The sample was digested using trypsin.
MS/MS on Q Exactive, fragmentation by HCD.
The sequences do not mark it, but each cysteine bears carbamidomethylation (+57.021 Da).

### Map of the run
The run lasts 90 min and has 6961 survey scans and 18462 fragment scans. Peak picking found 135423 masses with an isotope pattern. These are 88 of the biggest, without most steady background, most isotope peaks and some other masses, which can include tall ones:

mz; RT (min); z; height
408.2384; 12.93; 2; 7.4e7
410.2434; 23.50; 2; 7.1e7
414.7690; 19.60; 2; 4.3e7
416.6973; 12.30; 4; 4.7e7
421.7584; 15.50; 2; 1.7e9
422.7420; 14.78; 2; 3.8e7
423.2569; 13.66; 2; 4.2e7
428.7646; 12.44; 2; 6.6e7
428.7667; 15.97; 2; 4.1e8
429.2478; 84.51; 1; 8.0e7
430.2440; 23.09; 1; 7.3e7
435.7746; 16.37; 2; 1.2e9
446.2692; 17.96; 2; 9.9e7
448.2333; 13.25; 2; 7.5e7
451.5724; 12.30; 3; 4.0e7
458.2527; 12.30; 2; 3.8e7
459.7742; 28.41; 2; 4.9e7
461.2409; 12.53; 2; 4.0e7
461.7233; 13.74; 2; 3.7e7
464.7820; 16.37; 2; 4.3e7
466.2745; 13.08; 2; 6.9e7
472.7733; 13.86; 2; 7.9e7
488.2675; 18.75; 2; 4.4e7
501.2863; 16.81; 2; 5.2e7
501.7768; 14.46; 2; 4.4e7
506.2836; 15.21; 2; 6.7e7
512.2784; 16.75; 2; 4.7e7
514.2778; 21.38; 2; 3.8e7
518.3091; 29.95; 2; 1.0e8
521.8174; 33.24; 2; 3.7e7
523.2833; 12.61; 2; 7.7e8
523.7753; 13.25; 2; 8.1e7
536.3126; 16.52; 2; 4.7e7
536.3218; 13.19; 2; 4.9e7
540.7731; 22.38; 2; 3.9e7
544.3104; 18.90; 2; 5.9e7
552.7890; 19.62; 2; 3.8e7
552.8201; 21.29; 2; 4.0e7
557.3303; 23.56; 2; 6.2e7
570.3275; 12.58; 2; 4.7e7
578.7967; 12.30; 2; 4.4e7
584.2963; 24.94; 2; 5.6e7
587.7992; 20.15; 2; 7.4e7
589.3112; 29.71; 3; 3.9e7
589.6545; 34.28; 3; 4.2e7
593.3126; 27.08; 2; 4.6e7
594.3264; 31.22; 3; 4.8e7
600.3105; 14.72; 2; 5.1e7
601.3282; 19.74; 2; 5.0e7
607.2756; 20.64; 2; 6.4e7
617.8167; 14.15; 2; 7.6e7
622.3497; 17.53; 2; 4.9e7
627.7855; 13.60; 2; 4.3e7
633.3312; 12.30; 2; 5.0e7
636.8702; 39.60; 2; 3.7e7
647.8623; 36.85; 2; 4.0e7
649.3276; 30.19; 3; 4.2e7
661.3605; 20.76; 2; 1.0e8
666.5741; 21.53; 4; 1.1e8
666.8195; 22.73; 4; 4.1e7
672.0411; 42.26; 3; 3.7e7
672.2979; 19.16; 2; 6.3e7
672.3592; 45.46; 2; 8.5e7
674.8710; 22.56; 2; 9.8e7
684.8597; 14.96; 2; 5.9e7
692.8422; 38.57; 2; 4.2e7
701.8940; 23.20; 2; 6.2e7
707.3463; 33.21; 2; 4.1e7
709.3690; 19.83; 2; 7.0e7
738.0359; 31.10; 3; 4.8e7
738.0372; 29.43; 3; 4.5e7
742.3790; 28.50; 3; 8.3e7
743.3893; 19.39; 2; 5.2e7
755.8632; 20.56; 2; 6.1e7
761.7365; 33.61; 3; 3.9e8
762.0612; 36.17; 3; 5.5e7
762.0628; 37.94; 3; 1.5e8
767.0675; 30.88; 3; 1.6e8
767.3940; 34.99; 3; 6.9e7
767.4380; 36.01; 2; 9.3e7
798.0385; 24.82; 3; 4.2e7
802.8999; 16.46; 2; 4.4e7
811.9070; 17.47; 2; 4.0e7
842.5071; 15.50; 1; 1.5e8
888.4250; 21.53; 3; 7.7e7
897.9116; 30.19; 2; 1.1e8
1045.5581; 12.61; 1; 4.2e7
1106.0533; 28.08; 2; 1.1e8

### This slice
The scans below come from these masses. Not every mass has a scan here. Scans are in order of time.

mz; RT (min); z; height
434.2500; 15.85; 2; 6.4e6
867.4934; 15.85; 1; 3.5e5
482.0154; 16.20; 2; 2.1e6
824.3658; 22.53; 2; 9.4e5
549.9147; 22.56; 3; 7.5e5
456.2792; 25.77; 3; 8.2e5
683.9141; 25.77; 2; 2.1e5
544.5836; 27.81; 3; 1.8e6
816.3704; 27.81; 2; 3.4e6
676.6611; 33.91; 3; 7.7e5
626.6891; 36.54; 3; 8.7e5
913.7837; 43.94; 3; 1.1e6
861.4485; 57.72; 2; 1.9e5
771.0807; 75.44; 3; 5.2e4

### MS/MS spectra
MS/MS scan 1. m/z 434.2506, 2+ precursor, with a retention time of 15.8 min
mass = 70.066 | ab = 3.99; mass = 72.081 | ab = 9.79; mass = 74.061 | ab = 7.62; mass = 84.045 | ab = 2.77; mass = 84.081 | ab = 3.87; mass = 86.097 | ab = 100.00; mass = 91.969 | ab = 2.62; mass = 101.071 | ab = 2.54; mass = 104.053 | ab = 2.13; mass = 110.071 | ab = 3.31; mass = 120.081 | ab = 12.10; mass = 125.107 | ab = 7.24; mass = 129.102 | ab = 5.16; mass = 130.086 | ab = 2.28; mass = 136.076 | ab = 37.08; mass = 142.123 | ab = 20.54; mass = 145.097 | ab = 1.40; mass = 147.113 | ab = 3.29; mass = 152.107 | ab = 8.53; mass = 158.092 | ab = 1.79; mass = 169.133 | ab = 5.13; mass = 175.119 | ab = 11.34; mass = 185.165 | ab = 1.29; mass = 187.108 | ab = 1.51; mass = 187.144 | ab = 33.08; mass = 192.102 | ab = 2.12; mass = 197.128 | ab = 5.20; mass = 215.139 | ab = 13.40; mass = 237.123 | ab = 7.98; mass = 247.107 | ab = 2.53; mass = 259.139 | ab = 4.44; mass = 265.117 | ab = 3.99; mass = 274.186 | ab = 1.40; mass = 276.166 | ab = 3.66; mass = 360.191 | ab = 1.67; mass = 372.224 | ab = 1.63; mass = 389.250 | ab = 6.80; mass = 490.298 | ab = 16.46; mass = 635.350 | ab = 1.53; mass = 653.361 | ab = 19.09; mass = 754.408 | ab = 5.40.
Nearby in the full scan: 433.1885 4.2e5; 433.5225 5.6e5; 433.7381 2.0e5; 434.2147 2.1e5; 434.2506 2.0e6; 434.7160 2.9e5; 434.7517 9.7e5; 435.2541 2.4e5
Suggested sequence: LTYTLTR - almost certain, 98%
Assignments:
| m/z | ion |
|---|---|
| 86.097 | imm. L/I |
| 136.076 | imm. Y |
| 187.144 | a2 |
| 653.361 | y5 |
| 490.298 | y4 |
| 215.139 | b2 |
| 175.119 | y1 |
| 237.123 | TY-CO internal |
| 74.061 | imm. T |
| 389.250 | y3 |
| 754.408 | y6 |
| 197.128 | b2-H2O |
| 259.139 | y2-NH3 |
| 265.117 | TY internal |
| 276.166 | y2 |
| 247.107 | TY-H2O internal |
| 158.092 | y1-NH3 |
| 360.191 | b3-H2O |
| 372.224 | y3-NH3 |
| 635.350 | y5-H2O |

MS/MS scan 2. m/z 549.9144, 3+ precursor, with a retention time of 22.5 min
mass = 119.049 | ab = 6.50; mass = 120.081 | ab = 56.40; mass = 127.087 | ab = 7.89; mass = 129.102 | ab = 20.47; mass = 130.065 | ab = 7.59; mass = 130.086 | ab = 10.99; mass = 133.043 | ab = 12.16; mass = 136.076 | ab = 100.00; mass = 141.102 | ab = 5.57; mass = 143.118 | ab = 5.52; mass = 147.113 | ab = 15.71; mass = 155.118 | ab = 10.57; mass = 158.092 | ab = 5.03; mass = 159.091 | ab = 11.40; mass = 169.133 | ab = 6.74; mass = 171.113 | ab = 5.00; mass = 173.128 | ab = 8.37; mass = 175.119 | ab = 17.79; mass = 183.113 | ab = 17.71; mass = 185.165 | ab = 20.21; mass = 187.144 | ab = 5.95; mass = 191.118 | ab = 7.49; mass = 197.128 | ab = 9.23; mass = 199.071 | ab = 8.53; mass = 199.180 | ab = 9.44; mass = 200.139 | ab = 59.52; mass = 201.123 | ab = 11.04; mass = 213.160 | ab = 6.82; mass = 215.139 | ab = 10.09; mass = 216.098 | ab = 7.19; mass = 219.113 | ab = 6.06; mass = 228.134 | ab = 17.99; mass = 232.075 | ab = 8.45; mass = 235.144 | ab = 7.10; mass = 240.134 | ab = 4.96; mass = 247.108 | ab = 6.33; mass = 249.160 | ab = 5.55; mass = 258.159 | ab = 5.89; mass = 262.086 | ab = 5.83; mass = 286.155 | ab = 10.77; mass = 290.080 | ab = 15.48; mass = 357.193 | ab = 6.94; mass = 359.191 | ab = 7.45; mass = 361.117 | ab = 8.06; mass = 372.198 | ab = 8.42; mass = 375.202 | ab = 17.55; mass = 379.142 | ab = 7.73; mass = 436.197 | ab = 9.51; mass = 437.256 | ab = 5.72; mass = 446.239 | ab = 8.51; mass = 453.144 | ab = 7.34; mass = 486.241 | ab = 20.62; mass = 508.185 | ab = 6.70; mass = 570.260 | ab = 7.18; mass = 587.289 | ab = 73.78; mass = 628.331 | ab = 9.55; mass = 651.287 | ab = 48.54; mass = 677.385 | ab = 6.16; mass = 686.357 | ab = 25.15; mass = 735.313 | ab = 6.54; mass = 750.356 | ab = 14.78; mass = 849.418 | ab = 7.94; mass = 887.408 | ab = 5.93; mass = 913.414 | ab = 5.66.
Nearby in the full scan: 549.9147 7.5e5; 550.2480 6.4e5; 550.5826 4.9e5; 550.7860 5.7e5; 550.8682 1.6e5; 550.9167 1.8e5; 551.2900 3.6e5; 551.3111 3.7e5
Suggested sequence: NLFACEYVTNNM[Oxidation]R - almost certain, 99%
Assignments:
| m/z | ion |
|---|---|
| 136.076 | imm. Y |
| 587.289 | y5-CH4SO |
| 200.139 | a2 |
| 120.081 | imm. F |
| 651.287 | y5 |
| 686.357 | y6-CH4SO |
| 486.241 | y4-CH4SO |
| 228.134 | b2 |
| 175.119 | y1 |
| 183.113 | VT-H2O internal |
| 375.202 | b3 |
| 290.080 | CE internal |
| 750.356 | y6 |
| 133.043 | imm. C(cam) |
| 201.123 | VT internal |
| 436.197 | y3 |
| 446.239 | b4 |
| 232.075 | AC internal |
| 372.198 | y3-CH4SO |
| 173.128 | VT-CO internal |
| 361.117 | ACE internal |
| 849.418 | y7-CH4SO |
| 379.142 | FAC internal |
| 191.118 | FA-CO internal |
| 453.144 | CEY internal |
| 216.098 | TN internal |
| 357.193 | b3-H2O |
| 508.185 | FACE internal |
| 735.313 | b6 |
| 219.113 | FA internal |
| 262.086 | NM[Oxidation] internal |
| 913.414 | y7 |
| 158.092 | y1-NH3 |

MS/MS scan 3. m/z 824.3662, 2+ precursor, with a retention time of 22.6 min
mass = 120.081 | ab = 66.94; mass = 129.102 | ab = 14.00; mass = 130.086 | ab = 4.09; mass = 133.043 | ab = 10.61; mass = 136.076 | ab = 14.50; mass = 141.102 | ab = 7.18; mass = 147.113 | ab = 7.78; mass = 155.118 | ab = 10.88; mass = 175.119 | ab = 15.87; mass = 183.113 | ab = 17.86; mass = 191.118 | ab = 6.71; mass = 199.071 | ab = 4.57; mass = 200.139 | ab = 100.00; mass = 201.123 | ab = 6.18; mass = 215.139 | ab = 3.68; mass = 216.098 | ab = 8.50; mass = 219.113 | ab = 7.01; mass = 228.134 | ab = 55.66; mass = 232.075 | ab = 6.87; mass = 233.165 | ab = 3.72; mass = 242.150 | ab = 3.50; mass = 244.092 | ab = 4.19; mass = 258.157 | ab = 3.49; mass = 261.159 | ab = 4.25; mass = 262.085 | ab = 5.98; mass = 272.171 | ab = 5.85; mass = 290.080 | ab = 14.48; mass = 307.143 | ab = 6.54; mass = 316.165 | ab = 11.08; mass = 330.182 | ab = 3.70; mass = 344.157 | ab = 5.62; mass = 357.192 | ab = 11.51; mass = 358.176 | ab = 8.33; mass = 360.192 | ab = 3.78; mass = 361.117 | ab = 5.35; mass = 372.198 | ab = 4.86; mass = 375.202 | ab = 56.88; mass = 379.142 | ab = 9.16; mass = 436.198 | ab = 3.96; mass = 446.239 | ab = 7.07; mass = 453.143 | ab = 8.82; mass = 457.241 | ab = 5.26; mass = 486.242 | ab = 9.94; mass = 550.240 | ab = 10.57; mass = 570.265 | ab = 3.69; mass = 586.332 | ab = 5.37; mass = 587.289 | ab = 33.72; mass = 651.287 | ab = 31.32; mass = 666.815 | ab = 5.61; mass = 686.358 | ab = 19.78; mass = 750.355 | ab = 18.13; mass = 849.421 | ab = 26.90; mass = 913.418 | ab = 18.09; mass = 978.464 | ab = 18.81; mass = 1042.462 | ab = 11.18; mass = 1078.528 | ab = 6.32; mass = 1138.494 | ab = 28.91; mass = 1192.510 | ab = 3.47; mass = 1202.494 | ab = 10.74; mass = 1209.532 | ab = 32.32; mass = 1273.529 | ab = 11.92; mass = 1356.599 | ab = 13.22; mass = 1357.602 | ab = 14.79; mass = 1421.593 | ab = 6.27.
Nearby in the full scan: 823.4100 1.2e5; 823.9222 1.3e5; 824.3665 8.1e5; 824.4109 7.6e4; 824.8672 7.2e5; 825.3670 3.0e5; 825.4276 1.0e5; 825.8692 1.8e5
The same neutral mass as scan 2, in a different charge state and at about the same time. Shared peaks include that scan's b2, b3, b4, y1, y3, y5, y6 and y7.
Suggested sequence: NLFACEYVTNNM[Oxidation]R - almost certain, 99%
Assignments:
| m/z | ion |
|---|---|
| 200.139 | a2 |
| 120.081 | imm. F |
| 375.202 | b3 |
| 228.134 | b2 |
| 587.289 | y5-CH4SO |
| 1209.532 | y10-CH4SO |
| 651.287 | y5 |
| 1138.494 | y9-CH4SO |
| 849.421 | y7-CH4SO |
| 686.358 | y6-CH4SO |
| 978.464 | y8-CH4SO |
| 750.355 | y6 |
| 913.418 | y7 |
| 183.113 | VT-H2O internal |
| 175.119 | y1 |
| 1357.602 | y11-CH4SO+i |
| 136.076 | imm. Y |
| 290.080 | CE internal |
| 1356.599 | y11-CH4SO |
| 1273.529 | y10 |
| 357.192 | b3-H2O |
| 1042.462 | y8 |
| 1202.494 | y9 |
| 133.043 | imm. C(cam) |
| 550.240 | y4 |
| 486.242 | y4-CH4SO |
| 379.142 | FAC internal |
| 453.143 | CEY internal |
| 216.098 | TN internal |
| 358.176 | b3-NH3 |
| 446.239 | b4 |
| 219.113 | FA internal |
| 232.075 | AC internal |
| 191.118 | FA-CO internal |
| 201.123 | VT internal |
| 262.085 | NM[Oxidation] internal |
| 361.117 | ACE internal |
| 372.198 | y3-CH4SO |
| 261.159 | LF internal |
| 436.198 | y3 |
| 233.165 | LF-CO internal |
| 258.157 | y2-CH4SO |

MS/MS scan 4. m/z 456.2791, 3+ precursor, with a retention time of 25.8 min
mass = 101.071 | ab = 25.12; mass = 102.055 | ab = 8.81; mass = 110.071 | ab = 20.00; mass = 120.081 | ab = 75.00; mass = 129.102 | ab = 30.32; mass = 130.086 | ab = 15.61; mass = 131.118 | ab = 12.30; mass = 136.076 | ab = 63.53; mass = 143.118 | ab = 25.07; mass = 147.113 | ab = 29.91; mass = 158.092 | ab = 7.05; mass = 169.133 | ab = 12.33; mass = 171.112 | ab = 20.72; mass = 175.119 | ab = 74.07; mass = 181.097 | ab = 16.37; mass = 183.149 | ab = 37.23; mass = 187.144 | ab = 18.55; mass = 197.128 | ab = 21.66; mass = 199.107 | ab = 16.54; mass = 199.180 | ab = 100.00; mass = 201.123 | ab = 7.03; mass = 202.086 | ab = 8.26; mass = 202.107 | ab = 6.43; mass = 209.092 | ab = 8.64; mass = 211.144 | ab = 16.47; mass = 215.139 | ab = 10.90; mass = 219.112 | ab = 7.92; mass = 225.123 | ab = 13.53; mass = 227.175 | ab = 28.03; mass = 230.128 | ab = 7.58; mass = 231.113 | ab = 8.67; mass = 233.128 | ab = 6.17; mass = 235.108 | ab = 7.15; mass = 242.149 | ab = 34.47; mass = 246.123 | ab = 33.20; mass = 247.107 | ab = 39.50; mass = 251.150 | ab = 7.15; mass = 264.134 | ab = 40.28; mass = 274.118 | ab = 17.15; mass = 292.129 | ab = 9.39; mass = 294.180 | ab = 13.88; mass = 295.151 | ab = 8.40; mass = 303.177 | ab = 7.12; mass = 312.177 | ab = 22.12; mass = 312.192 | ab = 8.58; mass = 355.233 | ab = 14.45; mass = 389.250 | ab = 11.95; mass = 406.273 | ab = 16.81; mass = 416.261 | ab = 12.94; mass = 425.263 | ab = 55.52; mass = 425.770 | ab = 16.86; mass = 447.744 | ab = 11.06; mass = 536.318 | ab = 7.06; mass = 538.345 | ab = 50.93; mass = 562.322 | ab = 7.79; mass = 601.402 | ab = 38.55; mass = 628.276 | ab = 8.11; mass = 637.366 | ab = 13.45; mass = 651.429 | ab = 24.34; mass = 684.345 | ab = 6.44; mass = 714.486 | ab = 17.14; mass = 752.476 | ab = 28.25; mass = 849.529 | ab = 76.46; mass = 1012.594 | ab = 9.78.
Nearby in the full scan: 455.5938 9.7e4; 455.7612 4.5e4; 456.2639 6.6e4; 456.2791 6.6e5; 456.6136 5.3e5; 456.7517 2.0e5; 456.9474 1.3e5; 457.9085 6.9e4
Suggested sequence: ILQYPTIILHR - almost certain, 99%
Assignments:
| m/z | ion |
|---|---|
| 199.180 | a2 |
| 849.529 | y7 |
| 175.119 | y1 |
| 136.076 | imm. Y |
| 425.263 | y3 |
| 538.345 | y4 |
| 264.134 | QY-CO internal |
| 242.149 | LQ internal |
| 752.476 | y6 |
| 227.175 | b2 |
| 101.071 | imm. Q |
| 651.429 | y5 |
| 312.177 | y2 |
| 197.128 | TI-H2O internal |
| 171.112 | PT-CO internal |
| 110.071 | imm. H |
| 187.144 | TI-CO internal |
| 199.107 | PT internal |
| 181.097 | PT-H2O internal |
| 355.233 | b3 |
| 294.180 | PTI-H2O internal |
| 416.261 | y7-H2O^2 |
| 215.139 | TI internal |
| 1012.594 | y8 |
| 292.129 | QY internal |
| 312.192 | PTI internal |
| 295.151 | y2-NH3 |
| 251.150 | LH internal |
| 158.092 | y1-NH3 |

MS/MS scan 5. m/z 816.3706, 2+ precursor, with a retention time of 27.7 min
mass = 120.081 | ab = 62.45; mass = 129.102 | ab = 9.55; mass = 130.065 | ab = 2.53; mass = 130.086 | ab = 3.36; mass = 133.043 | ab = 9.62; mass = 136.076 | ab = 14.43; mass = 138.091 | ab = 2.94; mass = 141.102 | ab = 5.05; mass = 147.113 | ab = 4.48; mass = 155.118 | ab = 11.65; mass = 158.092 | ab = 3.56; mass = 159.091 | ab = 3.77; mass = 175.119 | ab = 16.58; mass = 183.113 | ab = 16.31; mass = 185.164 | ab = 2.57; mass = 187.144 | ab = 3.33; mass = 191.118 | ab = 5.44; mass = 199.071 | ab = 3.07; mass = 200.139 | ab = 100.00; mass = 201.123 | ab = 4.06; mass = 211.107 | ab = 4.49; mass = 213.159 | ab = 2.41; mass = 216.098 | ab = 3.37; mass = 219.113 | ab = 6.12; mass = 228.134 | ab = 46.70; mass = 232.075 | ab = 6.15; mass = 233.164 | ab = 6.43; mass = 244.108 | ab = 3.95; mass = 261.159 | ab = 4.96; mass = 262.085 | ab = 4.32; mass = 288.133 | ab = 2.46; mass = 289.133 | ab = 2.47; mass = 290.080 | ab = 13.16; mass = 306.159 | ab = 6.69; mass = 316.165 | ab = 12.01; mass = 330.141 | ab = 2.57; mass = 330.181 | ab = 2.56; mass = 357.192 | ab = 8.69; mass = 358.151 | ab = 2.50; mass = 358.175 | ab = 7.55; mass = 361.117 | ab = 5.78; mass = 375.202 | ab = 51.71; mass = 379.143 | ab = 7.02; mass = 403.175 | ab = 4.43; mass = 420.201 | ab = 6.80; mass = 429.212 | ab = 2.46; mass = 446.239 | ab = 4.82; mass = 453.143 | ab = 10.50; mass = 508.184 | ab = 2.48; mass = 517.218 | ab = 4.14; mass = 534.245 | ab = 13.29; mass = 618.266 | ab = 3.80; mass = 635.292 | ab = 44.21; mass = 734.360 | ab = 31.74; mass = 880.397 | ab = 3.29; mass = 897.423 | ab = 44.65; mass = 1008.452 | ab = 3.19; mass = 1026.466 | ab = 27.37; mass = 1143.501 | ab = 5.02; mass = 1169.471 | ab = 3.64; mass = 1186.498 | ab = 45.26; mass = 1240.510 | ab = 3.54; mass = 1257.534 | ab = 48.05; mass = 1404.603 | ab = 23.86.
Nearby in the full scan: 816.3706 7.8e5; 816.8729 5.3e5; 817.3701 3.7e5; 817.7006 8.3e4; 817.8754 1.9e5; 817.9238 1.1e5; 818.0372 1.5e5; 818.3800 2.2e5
Compared with scan 3, the neutral mass is about 15.99 Da lighter. The peaks in common include that scan's b2, b3, b4 and y1. Moved by the same mass: that scan's y3 to 420.201, y4 to 534.245, y5 to 635.292, y6 to 734.360, y7 to 897.423.
Suggested sequence: NLFACEYVTNNMR - almost certain, 99%
Assignments:
| m/z | ion |
|---|---|
| 200.139 | a2 |
| 120.081 | imm. F |
| 375.202 | b3 |
| 1257.534 | y10 |
| 228.134 | b2 |
| 1186.498 | y9 |
| 897.423 | y7 |
| 635.292 | y5 |
| 734.360 | y6 |
| 1026.466 | y8 |
| 1404.603 | y11 |
| 175.119 | y1 |
| 183.113 | VT-H2O internal |
| 136.076 | imm. Y |
| 534.245 | y4 |
| 290.080 | CE internal |
| 453.143 | CEY internal |
| 133.043 | imm. C(cam) |
| 357.192 | b3-H2O |
| 358.175 | b3-NH3 |
| 379.143 | FAC internal |
| 420.201 | y3 |
| 306.159 | y2 |
| 233.164 | LF-CO internal |
| 232.075 | AC internal |
| 219.113 | FA internal |
| 361.117 | ACE internal |
| 191.118 | FA-CO internal |
| 261.159 | LF internal |
| 446.239 | b4 |
| 211.107 | b2-NH3 |
| 403.175 | y3-NH3 |
| 262.085 | CE-CO internal |
| 517.218 | y4-NH3 |
| 201.123 | VT internal |
| 618.266 | y5-NH3 |
| 1169.471 | y9-NH3 |
| 158.092 | y1-NH3 |
| 1240.510 | y10-NH3 |
| 216.098 | TN internal |
| 880.397 | y7-NH3 |
| 1008.452 | y8-H2O |
| 330.141 | TNN internal |
| 508.184 | FACE internal |
| 289.133 | y2-NH3 |
| 429.212 | b4-NH3 |

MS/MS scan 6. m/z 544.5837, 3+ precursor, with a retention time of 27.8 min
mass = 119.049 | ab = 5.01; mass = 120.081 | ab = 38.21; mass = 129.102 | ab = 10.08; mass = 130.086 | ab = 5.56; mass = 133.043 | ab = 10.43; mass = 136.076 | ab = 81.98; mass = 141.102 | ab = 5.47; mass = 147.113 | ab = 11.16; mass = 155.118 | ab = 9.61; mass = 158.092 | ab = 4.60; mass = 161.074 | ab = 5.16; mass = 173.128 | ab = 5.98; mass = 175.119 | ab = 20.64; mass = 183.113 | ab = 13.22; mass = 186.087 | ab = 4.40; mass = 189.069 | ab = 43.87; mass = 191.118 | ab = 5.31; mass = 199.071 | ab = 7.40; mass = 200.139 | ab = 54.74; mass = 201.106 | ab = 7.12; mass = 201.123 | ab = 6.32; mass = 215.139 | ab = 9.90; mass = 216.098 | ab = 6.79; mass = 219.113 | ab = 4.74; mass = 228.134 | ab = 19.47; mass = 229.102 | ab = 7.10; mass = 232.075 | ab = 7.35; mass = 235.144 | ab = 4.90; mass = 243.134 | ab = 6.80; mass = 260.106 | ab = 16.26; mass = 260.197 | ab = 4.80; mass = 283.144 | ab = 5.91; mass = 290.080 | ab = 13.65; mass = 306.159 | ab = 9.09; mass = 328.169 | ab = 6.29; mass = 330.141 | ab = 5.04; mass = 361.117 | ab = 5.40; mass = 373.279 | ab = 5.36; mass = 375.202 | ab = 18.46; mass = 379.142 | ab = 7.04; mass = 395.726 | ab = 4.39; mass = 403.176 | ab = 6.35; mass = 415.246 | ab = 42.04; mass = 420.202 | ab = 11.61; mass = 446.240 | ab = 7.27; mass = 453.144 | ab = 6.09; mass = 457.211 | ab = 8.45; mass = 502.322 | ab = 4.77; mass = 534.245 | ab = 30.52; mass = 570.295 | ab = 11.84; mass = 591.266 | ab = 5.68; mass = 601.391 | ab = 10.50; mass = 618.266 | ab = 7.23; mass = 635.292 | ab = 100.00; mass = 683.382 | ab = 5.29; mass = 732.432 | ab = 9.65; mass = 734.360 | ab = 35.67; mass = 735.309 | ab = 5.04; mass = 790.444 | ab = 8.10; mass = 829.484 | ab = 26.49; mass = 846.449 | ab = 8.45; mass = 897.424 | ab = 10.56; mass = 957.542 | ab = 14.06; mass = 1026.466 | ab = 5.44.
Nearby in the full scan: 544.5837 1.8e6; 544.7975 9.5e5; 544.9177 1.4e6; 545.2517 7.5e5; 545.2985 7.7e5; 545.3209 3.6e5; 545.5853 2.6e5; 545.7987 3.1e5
Same neutral mass as scan 5, in a different charge state and at about the same time. The peaks in common include that scan's y1, y2, y3, y4, y5, y6, y7 and y8.
Suggested sequence: NLFACEYVTNNMR - almost certain, 99%
Assignments:
| m/z | ion |
|---|---|
| 635.292 | y5 |
| 136.076 | imm. Y |
| 200.139 | a2 |
| 120.081 | imm. F |
| 734.360 | y6 |
| 534.245 | y4 |
| 175.119 | y1 |
| 228.134 | b2 |
| 375.202 | b3 |
| 290.080 | CE internal |
| 183.113 | VT-H2O internal |
| 420.202 | y3 |
| 897.424 | y7 |
| 133.043 | imm. C(cam) |
| 306.159 | y2 |
| 232.075 | AC internal |
| 446.240 | b4 |
| 618.266 | y5-NH3 |
| 379.142 | FAC internal |
| 216.098 | TN internal |
| 403.176 | y3-NH3 |
| 201.123 | VT internal |
| 453.144 | CEY internal |
| 173.128 | VT-CO internal |
| 1026.466 | y8 |
| 361.117 | ACE internal |
| 191.118 | FA-CO internal |
| 735.309 | b6 |
| 330.141 | TNN internal |
| 219.113 | FA internal |
| 158.092 | y1-NH3 |

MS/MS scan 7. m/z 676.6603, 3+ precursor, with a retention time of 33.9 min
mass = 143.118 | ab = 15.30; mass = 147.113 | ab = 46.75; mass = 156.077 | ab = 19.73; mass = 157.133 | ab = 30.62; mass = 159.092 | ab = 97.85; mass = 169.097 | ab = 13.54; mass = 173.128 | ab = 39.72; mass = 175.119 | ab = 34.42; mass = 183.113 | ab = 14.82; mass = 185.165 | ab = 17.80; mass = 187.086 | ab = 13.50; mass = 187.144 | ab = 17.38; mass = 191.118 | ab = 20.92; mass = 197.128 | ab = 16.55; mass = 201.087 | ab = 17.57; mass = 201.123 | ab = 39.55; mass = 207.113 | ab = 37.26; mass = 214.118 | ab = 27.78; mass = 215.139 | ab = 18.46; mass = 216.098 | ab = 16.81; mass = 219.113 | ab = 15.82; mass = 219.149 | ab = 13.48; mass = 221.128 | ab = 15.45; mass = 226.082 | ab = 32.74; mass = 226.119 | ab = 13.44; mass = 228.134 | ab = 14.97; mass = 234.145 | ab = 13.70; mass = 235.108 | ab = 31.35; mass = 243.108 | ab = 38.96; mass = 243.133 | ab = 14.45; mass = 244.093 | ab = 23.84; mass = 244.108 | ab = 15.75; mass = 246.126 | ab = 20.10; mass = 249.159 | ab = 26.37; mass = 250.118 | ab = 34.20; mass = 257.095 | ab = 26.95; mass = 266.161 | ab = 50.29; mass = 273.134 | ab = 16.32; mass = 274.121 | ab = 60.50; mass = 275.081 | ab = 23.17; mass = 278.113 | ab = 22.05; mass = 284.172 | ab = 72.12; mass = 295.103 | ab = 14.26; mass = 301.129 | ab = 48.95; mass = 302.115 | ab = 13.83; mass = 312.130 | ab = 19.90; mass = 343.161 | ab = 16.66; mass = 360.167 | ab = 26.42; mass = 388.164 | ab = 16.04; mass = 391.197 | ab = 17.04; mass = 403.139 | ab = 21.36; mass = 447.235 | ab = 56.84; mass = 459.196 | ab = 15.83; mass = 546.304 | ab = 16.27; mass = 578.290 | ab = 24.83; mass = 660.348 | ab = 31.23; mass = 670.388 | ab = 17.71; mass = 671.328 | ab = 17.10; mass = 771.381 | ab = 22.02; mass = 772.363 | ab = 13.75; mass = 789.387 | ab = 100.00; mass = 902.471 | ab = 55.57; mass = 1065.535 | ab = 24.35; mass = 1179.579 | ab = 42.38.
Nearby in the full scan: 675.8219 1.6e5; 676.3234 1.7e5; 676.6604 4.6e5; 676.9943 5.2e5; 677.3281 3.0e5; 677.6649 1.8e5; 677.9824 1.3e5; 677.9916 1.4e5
Suggested sequence: LCNQSFVNYIENVYHK - almost certain, 99%
Assignments:
| m/z | ion |
|---|---|
| 789.387 | y6 |
| 284.172 | y2 |
| 274.121 | b2 |
| 447.235 | y3 |
| 902.471 | y7 |
| 266.161 | y2-H2O |
| 147.113 | y1 |
| 1179.579 | y9 |
| 660.348 | y5 |
| 360.167 | a3 |
| 1065.535 | y8 |
| 771.381 | y6-H2O |
| 403.139 | CNQ internal |
| 246.126 | a2 |
| 391.197 | NYI internal |
| 343.161 | ENV internal |
| 546.304 | y4 |
| 388.164 | b3 |
| 772.363 | y6-NH3 |

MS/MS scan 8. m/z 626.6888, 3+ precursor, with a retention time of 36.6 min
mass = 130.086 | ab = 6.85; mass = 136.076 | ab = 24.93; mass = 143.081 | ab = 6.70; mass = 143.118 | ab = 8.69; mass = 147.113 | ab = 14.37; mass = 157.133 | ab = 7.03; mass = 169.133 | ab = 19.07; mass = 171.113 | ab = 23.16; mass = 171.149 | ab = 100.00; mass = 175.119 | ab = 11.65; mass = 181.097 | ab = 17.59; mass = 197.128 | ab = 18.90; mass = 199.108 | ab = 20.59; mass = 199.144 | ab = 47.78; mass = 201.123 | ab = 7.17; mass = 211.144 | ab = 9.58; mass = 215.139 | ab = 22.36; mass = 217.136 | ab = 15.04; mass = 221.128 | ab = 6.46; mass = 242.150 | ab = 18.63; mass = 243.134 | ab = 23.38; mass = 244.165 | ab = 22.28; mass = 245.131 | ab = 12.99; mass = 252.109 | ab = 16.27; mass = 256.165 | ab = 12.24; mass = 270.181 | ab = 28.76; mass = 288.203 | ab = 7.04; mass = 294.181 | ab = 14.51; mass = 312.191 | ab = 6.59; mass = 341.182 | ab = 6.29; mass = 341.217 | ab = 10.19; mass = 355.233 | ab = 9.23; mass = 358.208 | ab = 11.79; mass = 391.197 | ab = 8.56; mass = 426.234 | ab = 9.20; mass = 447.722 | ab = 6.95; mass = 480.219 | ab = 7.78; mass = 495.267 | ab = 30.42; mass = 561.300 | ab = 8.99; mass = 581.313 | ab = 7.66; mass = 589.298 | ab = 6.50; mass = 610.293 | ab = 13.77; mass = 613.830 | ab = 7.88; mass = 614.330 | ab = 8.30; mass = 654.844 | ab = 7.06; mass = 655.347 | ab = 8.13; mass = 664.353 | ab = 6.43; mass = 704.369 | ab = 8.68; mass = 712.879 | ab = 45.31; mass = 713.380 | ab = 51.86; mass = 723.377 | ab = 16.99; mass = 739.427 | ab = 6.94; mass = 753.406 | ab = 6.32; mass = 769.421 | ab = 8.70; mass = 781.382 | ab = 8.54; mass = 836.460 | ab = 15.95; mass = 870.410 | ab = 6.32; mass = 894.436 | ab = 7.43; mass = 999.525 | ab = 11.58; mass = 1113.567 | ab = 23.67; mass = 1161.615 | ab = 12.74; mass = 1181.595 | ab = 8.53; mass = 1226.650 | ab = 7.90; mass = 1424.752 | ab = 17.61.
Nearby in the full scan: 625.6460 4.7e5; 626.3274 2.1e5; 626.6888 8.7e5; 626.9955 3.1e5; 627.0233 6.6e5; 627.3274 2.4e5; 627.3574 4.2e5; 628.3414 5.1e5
Suggested sequence: VVAALPTINYLLDHNPK - almost certain, 99%
Assignments:
| m/z | ion |
|---|---|
| 171.149 | a2 |
| 713.380 | y12^2+i |
| 199.144 | b2 |
| 712.879 | y12^2 |
| 495.267 | y4 |
| 270.181 | b3 |
| 136.076 | imm. Y |
| 1113.567 | y9 |
| 171.113 | VA internal |
| 215.139 | TI internal |
| 244.165 | y2 |
| 199.108 | PT internal |
| 197.128 | TI-H2O internal |
| 242.150 | VAA internal |
| 1424.752 | y12 |
| 181.097 | PT-H2O internal |
| 723.377 | y6 |
| 252.109 | HN internal |
| 836.460 | y7 |
| 294.181 | LPT-H2O internal |
| 147.113 | y1 |
| 610.293 | y5 |
| 256.165 | AAL internal |
| 358.208 | y3 |
| 999.525 | y8 |
| 341.217 | b4 |
| 211.144 | LP internal |
| 355.233 | VAAL internal |
| 426.234 | PTIN internal |
| 769.421 | y13^2 |
| 143.118 | VA-CO internal |
| 704.369 | y12-NH3^2 |
| 391.197 | INY internal |
| 614.330 | y10^2+i |
| 655.347 | y11-H2O^2 |
| 1226.650 | y10 |
| 613.830 | y10^2 |
| 480.219 | LDHN internal |
| 130.086 | y1-NH3 |
| 143.081 | AA internal |
| 312.191 | LPT internal |
| 589.298 | PTINY internal |
| 664.353 | y11^2 |
| 341.182 | y3-NH3 |

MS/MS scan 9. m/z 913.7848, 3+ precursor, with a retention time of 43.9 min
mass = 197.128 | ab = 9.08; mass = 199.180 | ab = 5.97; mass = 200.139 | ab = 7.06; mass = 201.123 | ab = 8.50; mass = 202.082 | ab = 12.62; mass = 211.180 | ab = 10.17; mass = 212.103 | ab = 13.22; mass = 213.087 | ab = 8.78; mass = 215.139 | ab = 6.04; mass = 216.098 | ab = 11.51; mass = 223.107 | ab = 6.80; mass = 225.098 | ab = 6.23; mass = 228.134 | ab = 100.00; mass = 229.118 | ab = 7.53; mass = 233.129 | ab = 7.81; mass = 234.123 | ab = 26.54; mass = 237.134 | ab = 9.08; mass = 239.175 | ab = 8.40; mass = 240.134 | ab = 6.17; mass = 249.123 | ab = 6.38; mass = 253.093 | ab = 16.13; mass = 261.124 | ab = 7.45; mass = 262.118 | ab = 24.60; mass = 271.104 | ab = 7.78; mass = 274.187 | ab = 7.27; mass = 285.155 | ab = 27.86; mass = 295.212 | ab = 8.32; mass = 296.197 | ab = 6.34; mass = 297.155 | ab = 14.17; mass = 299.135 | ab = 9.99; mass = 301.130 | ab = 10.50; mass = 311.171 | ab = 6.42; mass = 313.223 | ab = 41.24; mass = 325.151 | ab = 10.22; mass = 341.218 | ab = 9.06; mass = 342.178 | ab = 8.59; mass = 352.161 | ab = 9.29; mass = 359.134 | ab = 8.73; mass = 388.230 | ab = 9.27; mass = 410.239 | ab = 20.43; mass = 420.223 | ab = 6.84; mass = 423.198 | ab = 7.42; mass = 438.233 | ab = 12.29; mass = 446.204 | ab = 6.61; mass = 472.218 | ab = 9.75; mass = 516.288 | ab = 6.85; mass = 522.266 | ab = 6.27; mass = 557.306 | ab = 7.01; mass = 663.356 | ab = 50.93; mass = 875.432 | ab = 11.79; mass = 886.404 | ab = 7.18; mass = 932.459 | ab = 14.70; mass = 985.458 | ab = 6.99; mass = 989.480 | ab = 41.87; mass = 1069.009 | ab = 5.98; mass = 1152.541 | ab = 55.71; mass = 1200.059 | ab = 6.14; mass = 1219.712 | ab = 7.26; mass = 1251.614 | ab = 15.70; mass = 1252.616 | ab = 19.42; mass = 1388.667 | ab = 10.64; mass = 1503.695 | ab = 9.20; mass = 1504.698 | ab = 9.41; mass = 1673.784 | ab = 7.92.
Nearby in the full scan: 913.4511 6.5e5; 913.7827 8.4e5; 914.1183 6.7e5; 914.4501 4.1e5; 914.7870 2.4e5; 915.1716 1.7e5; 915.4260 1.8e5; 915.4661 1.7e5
Suggested sequence: GLGINFSQTFGIDHVYGGPDFQNVR isolated at M+1 - more likely than not, 75%; or GLGIN[Deamidated]FSQTFGIDHVYGGPDFQNVR - less likely, 20%
The extra dalton could be deamidation or an isotope peak.
Assignments (best match):
| m/z | ion |
|---|---|
| 228.134 | b3 |
| 1152.541 | y10 |
| 663.356 | y5 |
| 989.480 | y9 |
| 313.223 | a4 |
| 285.155 | GIN internal |
| 234.123 | NF-CO internal |
| 262.118 | NF internal |
| 1252.616 | y11+i |
| 253.093 | DH internal |
| 1251.614 | y11 |
| 932.459 | y8 |
| 212.103 | GGP internal |
| 438.233 | b5-NH3 |
| 875.432 | y7 |
| 216.098 | SQ internal |
| 1388.667 | y12 |
| 1504.698 | y13+i |
| 352.161 | DHV internal |
| 388.230 | y3 |
| 1503.695 | y13 |
| 237.134 | HV internal |
| 341.218 | b4 |
| 213.087 | PD internal |
| 342.178 | QNV internal |
| 201.123 | ID-CO internal |
| 229.118 | ID internal |
| 423.198 | GIDH internal |
| 274.187 | y2 |
| 200.139 | a3 |
| 516.288 | y4 |
| 249.123 | TF internal |
| 225.098 | DH-CO internal |
| 1069.009 | y19^2 |

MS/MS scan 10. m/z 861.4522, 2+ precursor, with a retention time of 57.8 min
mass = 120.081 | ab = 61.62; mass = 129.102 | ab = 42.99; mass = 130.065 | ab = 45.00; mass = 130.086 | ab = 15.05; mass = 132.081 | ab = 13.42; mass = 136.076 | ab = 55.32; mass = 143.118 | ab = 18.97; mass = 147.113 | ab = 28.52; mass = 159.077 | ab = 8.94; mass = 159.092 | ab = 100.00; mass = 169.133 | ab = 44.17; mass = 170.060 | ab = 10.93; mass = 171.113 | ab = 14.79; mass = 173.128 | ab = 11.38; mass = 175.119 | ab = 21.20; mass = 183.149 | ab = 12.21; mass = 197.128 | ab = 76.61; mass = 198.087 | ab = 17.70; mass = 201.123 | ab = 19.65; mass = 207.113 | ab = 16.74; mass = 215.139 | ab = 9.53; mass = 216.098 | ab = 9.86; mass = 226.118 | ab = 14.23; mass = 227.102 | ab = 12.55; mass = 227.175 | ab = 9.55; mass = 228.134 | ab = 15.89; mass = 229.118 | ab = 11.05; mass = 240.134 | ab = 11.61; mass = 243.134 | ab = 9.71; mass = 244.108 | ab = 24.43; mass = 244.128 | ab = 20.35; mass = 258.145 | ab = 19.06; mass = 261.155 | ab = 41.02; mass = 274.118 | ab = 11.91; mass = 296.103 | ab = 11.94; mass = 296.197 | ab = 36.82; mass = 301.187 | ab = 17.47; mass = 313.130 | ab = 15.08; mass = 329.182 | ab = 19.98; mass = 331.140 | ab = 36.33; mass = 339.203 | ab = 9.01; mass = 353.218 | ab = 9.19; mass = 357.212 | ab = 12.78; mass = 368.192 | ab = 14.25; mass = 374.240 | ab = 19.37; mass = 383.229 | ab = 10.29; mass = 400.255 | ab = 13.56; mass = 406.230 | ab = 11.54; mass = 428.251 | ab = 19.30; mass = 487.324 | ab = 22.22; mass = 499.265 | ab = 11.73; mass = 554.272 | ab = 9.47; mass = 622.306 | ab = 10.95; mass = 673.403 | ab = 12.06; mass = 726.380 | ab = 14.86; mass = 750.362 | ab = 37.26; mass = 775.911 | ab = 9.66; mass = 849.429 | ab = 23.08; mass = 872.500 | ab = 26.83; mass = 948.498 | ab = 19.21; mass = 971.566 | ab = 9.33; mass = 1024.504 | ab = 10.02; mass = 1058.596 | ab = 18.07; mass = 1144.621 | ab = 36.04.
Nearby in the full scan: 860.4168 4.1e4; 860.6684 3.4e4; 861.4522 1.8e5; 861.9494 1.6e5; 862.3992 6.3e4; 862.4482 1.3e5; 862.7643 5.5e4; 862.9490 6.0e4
Suggested sequence: WGSFWSVGAAWLINK - highly likely, 90%
Assignments:
| m/z | ion |
|---|---|
| 159.092 | imm. W |
| 120.081 | imm. F |
| 129.102 | y1-H2O |
| 261.155 | y2 |
| 331.140 | b3 |
| 147.113 | y1 |
| 872.500 | y8 |
| 244.108 | b2 |
| 487.324 | y4 |
| 244.128 | y2-NH3 |
| 374.240 | y3 |
| 1058.596 | y10 |
| 228.134 | VGA internal |
| 313.130 | b3-H2O |
| 130.086 | y1-NH3 |
| 357.212 | y3-NH3 |
| 673.403 | y5 |
| 971.566 | y9 |

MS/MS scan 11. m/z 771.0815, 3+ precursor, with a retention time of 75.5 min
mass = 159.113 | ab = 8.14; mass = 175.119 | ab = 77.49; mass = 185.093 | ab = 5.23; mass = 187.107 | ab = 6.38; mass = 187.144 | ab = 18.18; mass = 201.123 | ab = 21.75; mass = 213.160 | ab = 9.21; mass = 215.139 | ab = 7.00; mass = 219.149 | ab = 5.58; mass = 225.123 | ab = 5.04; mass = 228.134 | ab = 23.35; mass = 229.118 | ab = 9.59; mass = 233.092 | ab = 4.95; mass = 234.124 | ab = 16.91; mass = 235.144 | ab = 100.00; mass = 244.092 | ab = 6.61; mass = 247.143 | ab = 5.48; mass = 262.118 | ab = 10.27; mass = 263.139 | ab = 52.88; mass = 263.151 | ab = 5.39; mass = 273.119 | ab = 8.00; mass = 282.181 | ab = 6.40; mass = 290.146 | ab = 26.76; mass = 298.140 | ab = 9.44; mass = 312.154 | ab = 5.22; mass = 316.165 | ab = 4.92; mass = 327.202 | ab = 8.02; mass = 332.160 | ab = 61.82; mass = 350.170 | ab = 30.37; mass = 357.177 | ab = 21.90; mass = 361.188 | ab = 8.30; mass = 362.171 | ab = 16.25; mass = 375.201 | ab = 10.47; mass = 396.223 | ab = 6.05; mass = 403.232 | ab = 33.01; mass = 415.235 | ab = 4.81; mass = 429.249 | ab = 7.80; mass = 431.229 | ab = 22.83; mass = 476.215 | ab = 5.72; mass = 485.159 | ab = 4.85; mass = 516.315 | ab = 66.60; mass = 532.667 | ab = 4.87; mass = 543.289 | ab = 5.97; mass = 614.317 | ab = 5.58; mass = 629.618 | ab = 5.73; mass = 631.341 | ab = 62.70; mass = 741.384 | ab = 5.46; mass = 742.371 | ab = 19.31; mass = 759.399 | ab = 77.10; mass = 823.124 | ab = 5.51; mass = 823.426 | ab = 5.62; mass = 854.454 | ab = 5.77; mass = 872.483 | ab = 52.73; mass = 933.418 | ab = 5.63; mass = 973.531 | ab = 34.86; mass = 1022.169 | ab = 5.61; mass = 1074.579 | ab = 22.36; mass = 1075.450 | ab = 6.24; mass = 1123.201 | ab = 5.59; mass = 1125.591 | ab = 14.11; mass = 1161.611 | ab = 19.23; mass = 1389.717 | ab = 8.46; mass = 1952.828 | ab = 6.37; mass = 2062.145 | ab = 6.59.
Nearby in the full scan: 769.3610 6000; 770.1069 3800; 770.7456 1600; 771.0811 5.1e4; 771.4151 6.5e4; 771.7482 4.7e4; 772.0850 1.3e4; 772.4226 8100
Suggested sequence: not identified

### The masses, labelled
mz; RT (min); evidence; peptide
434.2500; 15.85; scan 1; LTYTLTR
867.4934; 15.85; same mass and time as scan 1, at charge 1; LTYTLTR
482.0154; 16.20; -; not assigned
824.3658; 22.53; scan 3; NLFACEYVTNNM[Oxidation]R
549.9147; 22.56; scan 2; NLFACEYVTNNM[Oxidation]R
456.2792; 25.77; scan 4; ILQYPTIILHR
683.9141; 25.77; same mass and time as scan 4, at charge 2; ILQYPTIILHR
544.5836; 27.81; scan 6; NLFACEYVTNNMR
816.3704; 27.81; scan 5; NLFACEYVTNNMR
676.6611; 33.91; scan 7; LCNQSFVNYIENVYHK
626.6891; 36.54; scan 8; VVAALPTINYLLDHNPK
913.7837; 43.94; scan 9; GLGINFSQTFGIDHVYGGPDFQNVR isolated at M+1 (uncertain)
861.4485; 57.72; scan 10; WGSFWSVGAAWLINK
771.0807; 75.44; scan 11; not assigned